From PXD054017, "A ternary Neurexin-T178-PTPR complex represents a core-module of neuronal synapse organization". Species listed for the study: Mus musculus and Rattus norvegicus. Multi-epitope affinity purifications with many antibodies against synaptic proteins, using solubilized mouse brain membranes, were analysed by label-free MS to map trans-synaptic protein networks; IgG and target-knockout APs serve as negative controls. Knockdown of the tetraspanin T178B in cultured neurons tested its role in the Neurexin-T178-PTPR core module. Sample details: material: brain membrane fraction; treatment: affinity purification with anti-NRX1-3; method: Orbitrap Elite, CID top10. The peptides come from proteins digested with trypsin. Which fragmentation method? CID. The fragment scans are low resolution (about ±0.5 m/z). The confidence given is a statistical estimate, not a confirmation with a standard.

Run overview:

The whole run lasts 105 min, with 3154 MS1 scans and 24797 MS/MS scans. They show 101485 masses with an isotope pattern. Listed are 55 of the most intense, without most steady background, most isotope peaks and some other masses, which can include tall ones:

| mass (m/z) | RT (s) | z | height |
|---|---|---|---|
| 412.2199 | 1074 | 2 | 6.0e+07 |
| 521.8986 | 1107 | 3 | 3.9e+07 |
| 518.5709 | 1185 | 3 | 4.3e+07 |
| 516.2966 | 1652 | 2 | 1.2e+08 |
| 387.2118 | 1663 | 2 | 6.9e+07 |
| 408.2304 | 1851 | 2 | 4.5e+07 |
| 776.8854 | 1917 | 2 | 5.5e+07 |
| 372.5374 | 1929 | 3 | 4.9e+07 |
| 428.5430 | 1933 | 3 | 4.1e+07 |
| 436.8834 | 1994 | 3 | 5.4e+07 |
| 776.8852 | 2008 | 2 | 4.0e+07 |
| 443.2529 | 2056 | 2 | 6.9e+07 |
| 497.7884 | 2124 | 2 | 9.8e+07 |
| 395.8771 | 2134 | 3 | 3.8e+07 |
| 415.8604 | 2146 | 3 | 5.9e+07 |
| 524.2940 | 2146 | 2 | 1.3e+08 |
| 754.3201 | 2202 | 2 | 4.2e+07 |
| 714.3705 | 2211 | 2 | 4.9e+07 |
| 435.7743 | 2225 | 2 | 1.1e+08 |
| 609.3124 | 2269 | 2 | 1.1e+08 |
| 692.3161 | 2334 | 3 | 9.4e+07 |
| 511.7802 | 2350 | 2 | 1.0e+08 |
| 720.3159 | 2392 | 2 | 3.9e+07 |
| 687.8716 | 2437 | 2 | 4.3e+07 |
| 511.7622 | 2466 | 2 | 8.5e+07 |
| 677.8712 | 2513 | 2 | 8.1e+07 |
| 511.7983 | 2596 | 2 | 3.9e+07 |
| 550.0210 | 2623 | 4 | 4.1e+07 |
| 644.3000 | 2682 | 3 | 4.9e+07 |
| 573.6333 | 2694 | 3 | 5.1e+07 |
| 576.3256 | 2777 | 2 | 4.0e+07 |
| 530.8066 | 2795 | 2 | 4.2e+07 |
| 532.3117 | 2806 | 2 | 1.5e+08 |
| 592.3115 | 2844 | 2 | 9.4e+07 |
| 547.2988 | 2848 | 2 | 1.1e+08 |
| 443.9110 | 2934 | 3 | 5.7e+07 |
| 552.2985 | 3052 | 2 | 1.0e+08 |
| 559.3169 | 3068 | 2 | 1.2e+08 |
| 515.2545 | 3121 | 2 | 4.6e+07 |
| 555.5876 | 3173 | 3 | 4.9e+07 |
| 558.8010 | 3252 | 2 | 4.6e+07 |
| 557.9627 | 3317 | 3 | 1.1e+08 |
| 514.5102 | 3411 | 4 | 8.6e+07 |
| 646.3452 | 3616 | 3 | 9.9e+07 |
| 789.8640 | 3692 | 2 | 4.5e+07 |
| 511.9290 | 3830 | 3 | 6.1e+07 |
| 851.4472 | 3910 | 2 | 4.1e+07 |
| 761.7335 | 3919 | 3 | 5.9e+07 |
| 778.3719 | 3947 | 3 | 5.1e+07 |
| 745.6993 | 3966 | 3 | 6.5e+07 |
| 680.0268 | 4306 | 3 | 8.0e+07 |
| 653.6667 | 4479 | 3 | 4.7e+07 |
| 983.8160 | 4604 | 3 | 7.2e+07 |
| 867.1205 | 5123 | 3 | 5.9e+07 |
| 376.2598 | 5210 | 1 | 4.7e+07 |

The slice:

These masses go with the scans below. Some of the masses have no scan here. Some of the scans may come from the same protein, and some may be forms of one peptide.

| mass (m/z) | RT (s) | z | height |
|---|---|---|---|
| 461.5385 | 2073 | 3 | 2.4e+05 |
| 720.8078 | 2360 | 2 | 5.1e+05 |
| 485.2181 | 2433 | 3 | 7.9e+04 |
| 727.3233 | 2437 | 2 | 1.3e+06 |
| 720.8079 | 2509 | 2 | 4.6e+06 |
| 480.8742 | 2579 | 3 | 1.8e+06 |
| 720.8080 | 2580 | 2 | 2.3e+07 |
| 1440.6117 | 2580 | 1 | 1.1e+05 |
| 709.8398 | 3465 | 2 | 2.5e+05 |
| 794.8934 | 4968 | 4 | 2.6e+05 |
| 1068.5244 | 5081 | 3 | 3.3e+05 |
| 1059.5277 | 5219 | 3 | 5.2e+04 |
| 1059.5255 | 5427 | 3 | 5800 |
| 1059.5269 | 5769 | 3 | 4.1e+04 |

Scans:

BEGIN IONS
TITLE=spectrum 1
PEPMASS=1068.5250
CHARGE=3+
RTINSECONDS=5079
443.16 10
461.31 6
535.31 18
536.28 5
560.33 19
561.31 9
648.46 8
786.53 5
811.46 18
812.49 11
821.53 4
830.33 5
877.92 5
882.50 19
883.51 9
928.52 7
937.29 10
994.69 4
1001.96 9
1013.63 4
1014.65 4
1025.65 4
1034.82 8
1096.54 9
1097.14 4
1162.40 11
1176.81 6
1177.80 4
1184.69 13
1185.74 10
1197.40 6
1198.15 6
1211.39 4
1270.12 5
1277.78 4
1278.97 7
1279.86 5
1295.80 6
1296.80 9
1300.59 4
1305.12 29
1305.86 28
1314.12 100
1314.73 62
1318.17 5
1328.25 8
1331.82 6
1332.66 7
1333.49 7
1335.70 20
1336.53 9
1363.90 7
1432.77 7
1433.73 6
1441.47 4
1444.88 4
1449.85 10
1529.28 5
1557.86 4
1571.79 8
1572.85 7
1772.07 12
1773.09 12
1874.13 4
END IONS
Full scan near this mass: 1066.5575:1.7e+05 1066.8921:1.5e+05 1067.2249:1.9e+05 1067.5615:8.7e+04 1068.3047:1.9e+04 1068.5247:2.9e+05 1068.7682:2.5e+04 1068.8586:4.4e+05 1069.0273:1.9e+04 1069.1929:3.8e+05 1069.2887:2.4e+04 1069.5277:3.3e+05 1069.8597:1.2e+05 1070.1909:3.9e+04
Likeliest peptide: (fo)-YLSSVPSNFIGHLQSLTFNGMAYIDLC(cam)K
Confidence in the match: 30%
Other possibilities: YLS(fo)SVPSNFIGHLQSLTFNGMAYIDLC(cam)K, 25%; YLSS(fo)VPSNFIGHLQSLTFNGMAYIDLC(cam)K, 25%; anything else, 20%
Positional isomers that this scan does not fully resolve.
Source protein: Neurexin-1 (Nrxn1, Q9CS84)
Peak identities for the leading candidate: 461.31 [b4-H2O+]; 535.31 [y4+]; 536.28 [y4+ isotope]; 560.33 [b5-H2O+]; 561.31 [b5-H2O+ isotope]; 648.46 [y5+]; 786.53 [b14++]; 811.46 [y6+]; 812.49 [y6+ isotope]; 882.50 [y7+]; 883.51 [y7+ isotope]; 937.29 [b17++ or y16++]; 1001.96 [b18-H2O++ or b18-NH3++]; 1013.63 [y8+]; 1025.65 [y18-H2O++]; 1034.82 [y18++]; 1096.54 [b20++]; 1184.69 [y10+]; 1185.74 [y10+ isotope]; 1197.40 [b22++]; 1305.12 [y23-NH3++ or y23-H2O++]; 1314.12 [y23++]; 1314.73 [y11-NH3+]; 1432.77 [y12+]; 1433.73 [y12+ isotope]; 1529.28 [b27++]; 1571.79 [b14+]; 1572.85 [b14+ isotope]; 1772.07 [b16+]; 1773.09 [b16+ isotope]

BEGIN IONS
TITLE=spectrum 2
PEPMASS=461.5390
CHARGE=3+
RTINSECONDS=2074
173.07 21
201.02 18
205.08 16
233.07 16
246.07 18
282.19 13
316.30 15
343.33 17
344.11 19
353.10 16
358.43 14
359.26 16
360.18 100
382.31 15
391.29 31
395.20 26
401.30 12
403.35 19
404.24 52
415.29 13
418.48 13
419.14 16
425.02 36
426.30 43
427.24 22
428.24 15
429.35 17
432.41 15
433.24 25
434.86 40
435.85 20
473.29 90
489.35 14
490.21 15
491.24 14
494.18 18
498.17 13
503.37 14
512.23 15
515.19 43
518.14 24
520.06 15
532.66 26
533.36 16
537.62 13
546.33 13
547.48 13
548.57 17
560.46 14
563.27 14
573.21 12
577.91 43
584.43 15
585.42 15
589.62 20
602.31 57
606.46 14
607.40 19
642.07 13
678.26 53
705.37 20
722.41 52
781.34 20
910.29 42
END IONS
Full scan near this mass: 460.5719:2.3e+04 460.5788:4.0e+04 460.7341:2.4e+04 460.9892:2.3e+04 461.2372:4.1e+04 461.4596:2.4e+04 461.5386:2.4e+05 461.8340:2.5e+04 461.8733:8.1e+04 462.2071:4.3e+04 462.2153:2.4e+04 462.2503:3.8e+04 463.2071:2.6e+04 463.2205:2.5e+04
Likeliest peptide: NGDIDYCELNAR
Confidence in the match: 99%
Source protein: Neurexin-1 (Nrxn1, Q9CS84)
Peak identities: 246.07 [y2+]; 353.10 [y6++]; 360.18 [y3+]; 391.29 [b7++]; 434.86 [y7++]; 473.29 [y4+]; 498.17 [b5-NH3+]; 503.37 [b9-H2O++]; 512.23 [b9++]; 515.19 [b5+]; 602.31 [y5+]; 606.46 [y10++]; 678.26 [b6+]; 705.37 [y6+]; 781.34 [b7+]; 910.29 [b8+]

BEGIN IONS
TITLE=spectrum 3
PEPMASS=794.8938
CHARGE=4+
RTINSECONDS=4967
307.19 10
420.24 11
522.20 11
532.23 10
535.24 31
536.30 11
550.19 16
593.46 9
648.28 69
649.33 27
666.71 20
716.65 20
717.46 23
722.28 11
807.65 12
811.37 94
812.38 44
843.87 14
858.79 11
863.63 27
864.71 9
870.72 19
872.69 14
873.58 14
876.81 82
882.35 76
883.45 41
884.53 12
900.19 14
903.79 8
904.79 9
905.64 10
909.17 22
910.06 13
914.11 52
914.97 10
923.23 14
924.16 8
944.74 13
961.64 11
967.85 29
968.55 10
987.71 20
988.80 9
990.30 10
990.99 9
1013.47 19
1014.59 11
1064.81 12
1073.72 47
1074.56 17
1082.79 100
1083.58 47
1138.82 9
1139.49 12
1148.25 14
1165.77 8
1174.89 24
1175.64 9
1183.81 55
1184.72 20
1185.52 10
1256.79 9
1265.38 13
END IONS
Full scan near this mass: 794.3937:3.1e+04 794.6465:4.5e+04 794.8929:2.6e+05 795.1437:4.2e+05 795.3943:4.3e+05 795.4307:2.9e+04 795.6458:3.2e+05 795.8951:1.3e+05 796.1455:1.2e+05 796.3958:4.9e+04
Likeliest peptide: YLSSVPSNFIGHLQSLTFN(deam)GMAYIDLC(cam)K
Confidence in the match: 80%
Other possibilities: anything else, 20%
Source protein: Neurexin-1 (Nrxn1, Q9CS84), if the peptide is right
Peak identities: 307.19 [y2+]; 420.24 [y3+]; 532.23 [b5-H2O+]; 535.24 [y4+]; 536.30 [y4+ isotope]; 550.19 [b5+]; 593.46 [y10++]; 648.28 [y5+]; 649.33 [y5+ isotope]; 717.46 [y12++]; 811.37 [y6+]; 812.38 [y6+ isotope]; 876.81 [y23+++]; 882.35 [y7+]; 883.45 [y7+ isotope]; 914.11 [b17-H2O++]; 923.23 [b17++]; 1013.47 [y8+]; 1014.59 [y8+ isotope]; 1073.72 [b20-H2O++]; 1082.79 [b20++]; 1148.25 [b21++]; 1183.81 [b22++]; 1185.52 [y10+]; 1265.38 [b23++ or y22++]

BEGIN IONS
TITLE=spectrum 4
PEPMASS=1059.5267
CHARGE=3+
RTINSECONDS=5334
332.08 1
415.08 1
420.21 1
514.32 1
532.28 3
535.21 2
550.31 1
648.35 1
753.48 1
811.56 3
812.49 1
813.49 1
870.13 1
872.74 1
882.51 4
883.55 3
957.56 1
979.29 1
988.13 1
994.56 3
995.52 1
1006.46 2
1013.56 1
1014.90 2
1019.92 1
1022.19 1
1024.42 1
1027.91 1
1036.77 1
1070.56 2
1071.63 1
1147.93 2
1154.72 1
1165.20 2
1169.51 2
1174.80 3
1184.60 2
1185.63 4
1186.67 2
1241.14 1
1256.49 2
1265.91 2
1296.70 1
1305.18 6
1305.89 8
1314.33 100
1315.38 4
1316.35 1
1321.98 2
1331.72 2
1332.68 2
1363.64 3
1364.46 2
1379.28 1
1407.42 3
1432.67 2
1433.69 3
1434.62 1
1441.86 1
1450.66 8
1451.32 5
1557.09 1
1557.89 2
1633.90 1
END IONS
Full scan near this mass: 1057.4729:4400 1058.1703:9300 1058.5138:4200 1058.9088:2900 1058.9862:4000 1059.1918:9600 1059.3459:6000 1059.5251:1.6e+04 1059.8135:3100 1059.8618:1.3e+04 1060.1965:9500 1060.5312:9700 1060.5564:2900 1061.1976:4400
Likeliest peptide: YLSSVPSNFIGHLQSLTFN(deam)GMAYIDLC(cam)K
Confidence in the match: 95%
Source protein: Neurexin-1 (Nrxn1, Q9CS84)
Peak identities: 532.28 [b5-H2O+]; 535.21 [y4+]; 811.56 [y6+]; 812.49 [y6+ isotope]; 882.51 [y7+]; 883.55 [y7+ isotope]; 1070.56 [y9+]; 1071.63 [y9+ isotope]; 1165.20 [y20++]; 1174.80 [b22-H2O++]; 1185.63 [y10+]; 1186.67 [y10+ isotope]; 1305.18 [y23-H2O++]; 1314.33 [y23++]; 1321.98 [b24++]; 1332.68 [y11+]; 1363.64 [y24++]; 1407.42 [y25++]; 1433.69 [y12+]; 1434.62 [y12+ isotope]; 1450.66 [y26++]

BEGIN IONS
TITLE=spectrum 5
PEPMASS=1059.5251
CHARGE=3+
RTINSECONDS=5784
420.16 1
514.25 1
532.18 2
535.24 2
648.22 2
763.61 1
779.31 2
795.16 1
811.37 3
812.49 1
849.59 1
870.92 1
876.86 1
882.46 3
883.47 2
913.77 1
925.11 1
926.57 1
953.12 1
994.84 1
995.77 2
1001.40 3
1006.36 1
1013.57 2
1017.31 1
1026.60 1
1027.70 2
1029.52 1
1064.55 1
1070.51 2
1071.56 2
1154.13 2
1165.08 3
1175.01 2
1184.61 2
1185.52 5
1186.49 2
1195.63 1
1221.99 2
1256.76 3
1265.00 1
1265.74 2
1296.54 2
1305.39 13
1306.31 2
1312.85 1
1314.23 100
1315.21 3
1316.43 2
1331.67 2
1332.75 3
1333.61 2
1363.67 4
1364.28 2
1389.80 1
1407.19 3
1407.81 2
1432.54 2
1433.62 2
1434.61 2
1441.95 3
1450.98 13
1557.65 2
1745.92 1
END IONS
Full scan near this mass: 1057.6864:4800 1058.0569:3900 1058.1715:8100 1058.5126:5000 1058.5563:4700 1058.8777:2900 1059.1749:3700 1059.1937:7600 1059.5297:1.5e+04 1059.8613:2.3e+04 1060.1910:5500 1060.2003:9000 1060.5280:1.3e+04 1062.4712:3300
The same precursor as scan 4, but 7 min later. Shared peaks include that scan's y7+, y10+, y11+, y20++, y23++, y24++, y25++ and y26++.
Likeliest peptide: YLSSVPSNFIGHLQSLTFN(deam)GMAYIDLC(cam)K
Confidence in the match: 95%
Source protein: Neurexin-1 (Nrxn1, Q9CS84)
Peak identities: 535.24 [y4+]; 811.37 [y6+]; 812.49 [y6+ isotope]; 882.46 [y7+]; 883.47 [y7+ isotope]; 1013.57 [y8+]; 1165.08 [y20++]; 1185.52 [y10+]; 1186.49 [y10+ isotope]; 1221.99 [y21++]; 1305.39 [y23-H2O++]; 1314.23 [y23++]; 1332.75 [y11+]; 1333.61 [y11+ isotope]; 1363.67 [y24++]; 1407.19 [y25++]; 1441.95 [y26-H2O++]; 1450.98 [y26++]

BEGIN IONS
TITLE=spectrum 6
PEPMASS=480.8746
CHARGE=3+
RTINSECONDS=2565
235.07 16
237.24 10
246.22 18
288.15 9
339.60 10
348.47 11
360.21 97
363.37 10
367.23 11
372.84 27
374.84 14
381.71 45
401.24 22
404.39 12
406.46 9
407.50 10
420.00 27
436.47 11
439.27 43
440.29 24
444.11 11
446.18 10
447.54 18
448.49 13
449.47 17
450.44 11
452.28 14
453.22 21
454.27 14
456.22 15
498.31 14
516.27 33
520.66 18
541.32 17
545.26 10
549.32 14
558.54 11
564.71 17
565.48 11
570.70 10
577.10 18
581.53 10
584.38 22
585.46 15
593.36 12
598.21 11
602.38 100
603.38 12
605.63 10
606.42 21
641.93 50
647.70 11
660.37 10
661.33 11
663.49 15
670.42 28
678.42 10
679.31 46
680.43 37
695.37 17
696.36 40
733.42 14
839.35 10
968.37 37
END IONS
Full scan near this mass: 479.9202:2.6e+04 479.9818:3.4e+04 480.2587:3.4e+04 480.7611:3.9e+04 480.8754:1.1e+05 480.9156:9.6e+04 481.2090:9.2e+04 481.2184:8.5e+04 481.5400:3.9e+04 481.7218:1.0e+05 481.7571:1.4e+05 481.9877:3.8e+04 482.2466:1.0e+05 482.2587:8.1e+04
Compared with scan 2, this peptide measures about 58.01 Da heavier. Recurring here: scan 2's y2+, y3+ and y5+. Shifted by that mass, divided by the ion's charge: scan 2's b7+ to 839.35, b8+ to 968.37, b9++ to 541.32, y6++ to 381.71.
Likeliest peptide: N(deam)GDIDYC(cam)ELNAR
Confidence in the match: 98%
Source protein: Neurexin-1 (Nrxn1, Q9CS84)
Peak identities: 237.24 [y4++]; 246.22 [y2+]; 288.15 [b3+]; 360.21 [y3+]; 381.71 [y6++]; 401.24 [b4+]; 516.27 [b5+]; 541.32 [b9++]; 584.38 [y5-H2O+]; 598.21 [b10++]; 602.38 [y5+]; 603.38 [y5+ isotope]; 661.33 [b6-H2O+]; 663.49 [y11++]; 679.31 [b6+]; 839.35 [b7+]; 968.37 [b8+]

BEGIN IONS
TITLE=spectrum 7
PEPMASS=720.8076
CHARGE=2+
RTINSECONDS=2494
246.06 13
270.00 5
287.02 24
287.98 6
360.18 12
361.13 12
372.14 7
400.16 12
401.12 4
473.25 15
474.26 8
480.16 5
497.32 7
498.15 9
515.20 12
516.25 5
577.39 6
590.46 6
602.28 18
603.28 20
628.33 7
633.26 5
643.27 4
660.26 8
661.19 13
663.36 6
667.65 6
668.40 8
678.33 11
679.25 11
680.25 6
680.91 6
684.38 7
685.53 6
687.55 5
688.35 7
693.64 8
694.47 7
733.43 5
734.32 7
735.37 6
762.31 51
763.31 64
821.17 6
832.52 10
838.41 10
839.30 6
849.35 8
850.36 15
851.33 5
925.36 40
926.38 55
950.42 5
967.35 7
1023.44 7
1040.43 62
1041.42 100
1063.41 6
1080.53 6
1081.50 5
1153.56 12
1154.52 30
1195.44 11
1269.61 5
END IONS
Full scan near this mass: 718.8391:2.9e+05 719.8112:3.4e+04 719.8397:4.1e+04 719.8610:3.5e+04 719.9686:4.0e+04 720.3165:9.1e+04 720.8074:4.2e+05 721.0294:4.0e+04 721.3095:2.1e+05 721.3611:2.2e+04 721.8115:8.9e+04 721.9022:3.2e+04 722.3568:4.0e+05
Relative to scan 2, this peptide measures about 58.01 Da heavier. Shared peaks include that scan's b5+, b6+ and y2+. Moved by the same mass: scan 2's y6+ to 763.31.
Likeliest peptide: NGDIDYC(cam)ELN(deam)AR
Confidence in the match: 90%
Other possibilities: N(deam)GDIDYC(cam)ELNAR, 5%
Positional isomers that this scan does not fully resolve.
Source protein: Neurexin-1 (Nrxn1, Q9CS84)
Peak identities for the leading candidate: 246.06 [y2+]; 270.00 [b3-NH3+]; 287.02 [b3+]; 361.13 [y3+]; 372.14 [a4+]; 400.16 [b4+]; 401.12 [b4+ isotope]; 474.26 [y4+]; 497.32 [b5-H2O+]; 498.15 [b5-NH3+]; 515.20 [b5+]; 516.25 [b5+ isotope]; 603.28 [y5+]; 660.26 [b6-H2O+]; 661.19 [b6-NH3+]; 678.33 [b6+]; 763.31 [y6+]; 821.17 [b7-NH3+]; 838.41 [b7+]; 839.30 [b7+ isotope]; 926.38 [y7+]; 950.42 [b8-NH3+]; 967.35 [b8+]; 1023.44 [y8-H2O+]; 1041.42 [y8+]; 1063.41 [b9-NH3+]; 1080.53 [b9+]; 1154.52 [y9+]; 1195.44 [b10+]; 1269.61 [y10+]

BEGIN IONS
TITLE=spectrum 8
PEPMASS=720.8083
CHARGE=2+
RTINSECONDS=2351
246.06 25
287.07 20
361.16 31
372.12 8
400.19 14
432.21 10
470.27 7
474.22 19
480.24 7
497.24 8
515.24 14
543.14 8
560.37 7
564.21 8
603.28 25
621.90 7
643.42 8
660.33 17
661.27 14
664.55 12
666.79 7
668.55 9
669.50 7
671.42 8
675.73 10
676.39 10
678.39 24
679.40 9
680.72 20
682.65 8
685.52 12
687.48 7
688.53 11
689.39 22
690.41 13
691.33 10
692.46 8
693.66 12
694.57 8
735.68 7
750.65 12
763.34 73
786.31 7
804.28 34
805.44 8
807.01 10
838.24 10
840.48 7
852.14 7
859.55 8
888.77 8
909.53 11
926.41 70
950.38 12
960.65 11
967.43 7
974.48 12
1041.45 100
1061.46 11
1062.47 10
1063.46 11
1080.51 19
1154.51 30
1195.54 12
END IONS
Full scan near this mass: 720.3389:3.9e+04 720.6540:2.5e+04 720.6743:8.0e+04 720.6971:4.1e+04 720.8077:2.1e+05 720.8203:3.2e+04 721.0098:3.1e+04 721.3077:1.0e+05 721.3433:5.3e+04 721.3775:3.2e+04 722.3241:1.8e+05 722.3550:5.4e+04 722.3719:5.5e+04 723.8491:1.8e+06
The same precursor as scan 7, but 2 min earlier. Recurring here: that scan's y2+, y3+, y4+, y5+, y6+, y7+, y8+ and y9+.
Likeliest peptide: NGDIDYC(cam)ELN(deam)AR
Confidence in the match: 99%
Source protein: Neurexin-1 (Nrxn1, Q9CS84)
Peak identities: 246.06 [y2+]; 287.07 [b3+]; 361.16 [y3+]; 372.12 [a4+]; 400.19 [b4+]; 474.22 [y4+]; 497.24 [b5-H2O+]; 515.24 [b5+]; 603.28 [y5+]; 660.33 [b6-H2O+]; 678.39 [b6+]; 679.40 [b6+ isotope]; 763.34 [y6+]; 838.24 [b7+]; 926.41 [y7+]; 950.38 [b8-NH3+]; 967.43 [b8+]; 1041.45 [y8+]; 1063.46 [b9-NH3+]; 1080.51 [b9+]; 1154.51 [y9+]; 1195.54 [b10+]

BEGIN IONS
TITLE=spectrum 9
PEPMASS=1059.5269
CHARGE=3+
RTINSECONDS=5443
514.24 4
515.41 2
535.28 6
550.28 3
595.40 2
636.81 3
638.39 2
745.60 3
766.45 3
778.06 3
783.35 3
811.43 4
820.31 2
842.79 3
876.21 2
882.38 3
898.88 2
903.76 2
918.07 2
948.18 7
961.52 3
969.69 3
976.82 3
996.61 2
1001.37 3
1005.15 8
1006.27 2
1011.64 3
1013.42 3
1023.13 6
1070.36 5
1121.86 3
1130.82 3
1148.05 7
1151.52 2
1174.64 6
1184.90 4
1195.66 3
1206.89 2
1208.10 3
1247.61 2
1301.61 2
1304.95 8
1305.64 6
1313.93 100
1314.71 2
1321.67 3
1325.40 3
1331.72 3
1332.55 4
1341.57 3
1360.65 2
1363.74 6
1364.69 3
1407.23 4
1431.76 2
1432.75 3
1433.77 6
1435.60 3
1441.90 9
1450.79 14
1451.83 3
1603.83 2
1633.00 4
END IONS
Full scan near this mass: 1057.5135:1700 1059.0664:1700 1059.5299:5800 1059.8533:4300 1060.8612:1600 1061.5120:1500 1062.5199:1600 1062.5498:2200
Same precursor as scan 4, but 2 min later. Shared peaks include scan 4's y6+, y7+, y11+, y12+, y23++, y24++, y25++ and y26++.
Likeliest peptide: YLSSVPSNFIGHLQSLTFN(deam)GMAYIDLC(cam)K
Confidence in the match: 55%
Other possibilities: YLSSVPSN(deam)FIGHLQSLTFNGMAYIDLC(cam)K, 25%; YLSSVPSNFIGHLQ(deam)SLTFNGMAYIDLC(cam)K, 5%; anything else, 15%
Positional isomers that this scan does not fully resolve.
Source protein: Neurexin-1 (Nrxn1, Q9CS84)
Peak identities for the leading candidate: 535.28 [y4+]; 550.28 [b5+]; 811.43 [y6+]; 882.38 [y7+]; 1013.42 [y8+]; 1148.05 [b21++]; 1304.95 [y23-H2O++]; 1313.93 [y23++]; 1321.67 [b24++]; 1332.55 [y11+]; 1363.74 [y24++]; 1407.23 [y25++]; 1433.77 [y12+]; 1441.90 [y26-H2O++]; 1450.79 [y26++]

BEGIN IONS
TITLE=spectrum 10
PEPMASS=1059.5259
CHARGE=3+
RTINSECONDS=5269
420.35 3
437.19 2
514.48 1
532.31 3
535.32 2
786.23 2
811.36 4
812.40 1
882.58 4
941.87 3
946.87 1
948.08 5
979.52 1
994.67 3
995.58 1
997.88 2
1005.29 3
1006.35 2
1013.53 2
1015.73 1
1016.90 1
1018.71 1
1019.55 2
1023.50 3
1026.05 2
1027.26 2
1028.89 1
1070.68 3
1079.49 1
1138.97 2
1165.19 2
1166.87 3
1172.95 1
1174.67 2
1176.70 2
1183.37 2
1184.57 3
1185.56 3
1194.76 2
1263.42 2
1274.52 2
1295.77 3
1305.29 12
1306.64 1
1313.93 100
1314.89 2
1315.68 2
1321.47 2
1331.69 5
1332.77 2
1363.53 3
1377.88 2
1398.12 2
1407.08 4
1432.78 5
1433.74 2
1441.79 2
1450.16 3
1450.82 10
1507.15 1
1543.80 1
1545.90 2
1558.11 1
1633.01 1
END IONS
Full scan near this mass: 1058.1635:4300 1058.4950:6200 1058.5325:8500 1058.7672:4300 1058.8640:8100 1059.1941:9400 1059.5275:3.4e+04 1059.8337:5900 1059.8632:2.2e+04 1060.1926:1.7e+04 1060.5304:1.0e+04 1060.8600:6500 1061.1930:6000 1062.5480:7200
Likeliest peptide: YLSSVPSNFIGHLQSLTFNGMAYIDLC(cam)K selected as M+1
Confidence in the match: 40%
Other possibilities: YLSSVPSNFIGHLQSLTFN(deam)GMAYIDLC(cam)K, 30%; YLSSVPSNFIGHLQ(deam)SLTFNGMAYIDLC(cam)K, 10%; YLSSVPSN(deam)FIGHLQSLTFNGMAYIDLC(cam)K, 10%; anything else, 10%
Source protein: Neurexin-1 (Nrxn1, Q9CS84)
Peak identities for the leading candidate: 420.35 [y3+]; 532.31 [b5-H2O+]; 811.36 [y6+]; 812.40 [y6+ isotope]; 882.58 [y7+]; 1005.29 [y27+++]; 1013.53 [y8+]; 1070.68 [y9+]; 1184.57 [y10+]; 1313.93 [y23++]; 1331.69 [y11+]; 1332.77 [y11+ isotope]; 1363.53 [y24++]; 1407.08 [y25++]; 1432.78 [y12+]; 1433.74 [y12+ isotope]

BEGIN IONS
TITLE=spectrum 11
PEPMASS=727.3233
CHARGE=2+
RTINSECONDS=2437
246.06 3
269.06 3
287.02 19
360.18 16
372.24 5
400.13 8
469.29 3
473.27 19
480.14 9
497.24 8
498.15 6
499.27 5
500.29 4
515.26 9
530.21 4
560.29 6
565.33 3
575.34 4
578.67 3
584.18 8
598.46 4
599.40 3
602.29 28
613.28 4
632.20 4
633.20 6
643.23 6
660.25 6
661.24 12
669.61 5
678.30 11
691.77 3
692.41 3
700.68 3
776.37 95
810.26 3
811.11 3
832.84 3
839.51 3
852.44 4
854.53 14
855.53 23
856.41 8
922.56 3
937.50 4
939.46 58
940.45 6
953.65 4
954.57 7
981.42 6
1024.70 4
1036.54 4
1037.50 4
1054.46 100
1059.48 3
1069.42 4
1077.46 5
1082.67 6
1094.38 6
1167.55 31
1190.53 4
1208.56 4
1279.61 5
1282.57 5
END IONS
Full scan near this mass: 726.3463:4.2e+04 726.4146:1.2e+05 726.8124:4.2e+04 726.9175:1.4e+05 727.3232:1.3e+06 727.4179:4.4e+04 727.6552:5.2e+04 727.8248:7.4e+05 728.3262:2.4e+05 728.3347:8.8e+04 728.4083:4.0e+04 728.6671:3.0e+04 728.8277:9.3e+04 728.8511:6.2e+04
Relative to scan 2, the neutral mass is about 71.04 Da heavier. Recurring here: scan 2's b5+, b6+, y2+, y3+, y4+ and y5+. Moved by the same mass: scan 2's b7+ to 852.44, b8+ to 981.42, y6+ to 776.37.
Likeliest peptide: NGDIDYC(pam)ELNAR
Confidence in the match: 90%
Source protein: Neurexin-1 (Nrxn1, Q9CS84)
Peak identities: 246.06 [y2+]; 269.06 [b3-H2O+]; 287.02 [b3+]; 360.18 [y3+]; 372.24 [a4+]; 400.13 [b4+]; 473.27 [y4+]; 497.24 [b5-H2O+]; 515.26 [b5+]; 584.18 [y9++ or y5-H2O+]; 602.29 [y5+]; 660.25 [b6-H2O+]; 661.24 [b6-NH3+]; 678.30 [b6+]; 776.37 [y6+]; 852.44 [b7+]; 939.46 [y7+]; 940.45 [y7+ isotope]; 981.42 [b8+]; 1036.54 [y8-H2O+]; 1054.46 [y8+]; 1077.46 [b9-NH3+]; 1094.38 [b9+]; 1167.55 [y9+]; 1190.53 [b10-H2O+]; 1208.56 [b10+]; 1279.61 [b11+]; 1282.57 [y10+]

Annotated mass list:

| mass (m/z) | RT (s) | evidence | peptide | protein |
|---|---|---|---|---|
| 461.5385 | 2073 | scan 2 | NGDIDYCELNAR | Nrxn1 |
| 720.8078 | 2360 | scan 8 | NGDIDYC(cam)ELN(deam)AR | Nrxn1 |
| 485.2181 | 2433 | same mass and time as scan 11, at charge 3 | NGDIDYC(pam)ELNAR | Nrxn1 |
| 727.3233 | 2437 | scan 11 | NGDIDYC(pam)ELNAR | Nrxn1 |
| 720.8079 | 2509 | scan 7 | NGDIDYC(cam)ELN(deam)AR (site uncertain) | Nrxn1 |
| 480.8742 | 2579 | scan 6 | N(deam)GDIDYC(cam)ELNAR | Nrxn1 |
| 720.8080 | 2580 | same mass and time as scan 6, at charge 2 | N(deam)GDIDYC(cam)ELNAR | Nrxn1 |
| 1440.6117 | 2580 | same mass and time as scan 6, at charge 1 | N(deam)GDIDYC(cam)ELNAR | Nrxn1 |
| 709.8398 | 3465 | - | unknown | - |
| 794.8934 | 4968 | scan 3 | YLSSVPSNFIGHLQSLTFN(deam)GMAYIDLC(cam)K (uncertain) | Nrxn1, if the peptide is right |
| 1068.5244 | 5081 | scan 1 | (fo)-YLSSVPSNFIGHLQSLTFNGMAYIDLC(cam)K (site uncertain) | Nrxn1 |
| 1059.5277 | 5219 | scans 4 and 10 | YLSSVPSNFIGHLQSLTFN(deam)GMAYIDLC(cam)K | Nrxn1 |
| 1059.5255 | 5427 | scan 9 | YLSSVPSNFIGHLQSLTFN(deam)GMAYIDLC(cam)K (site uncertain) | Nrxn1 |
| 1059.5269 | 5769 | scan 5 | YLSSVPSNFIGHLQSLTFN(deam)GMAYIDLC(cam)K | Nrxn1 |

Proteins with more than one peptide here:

- Scans 1, 2, 4, 5, 6, 7, 8, 9, 10 and 11: 2 peptides of Neurexin-1 (Nrxn1, Q9CS84). These scans cover residues 864-903 of its 1514 residues. Scan 3 may belong here too.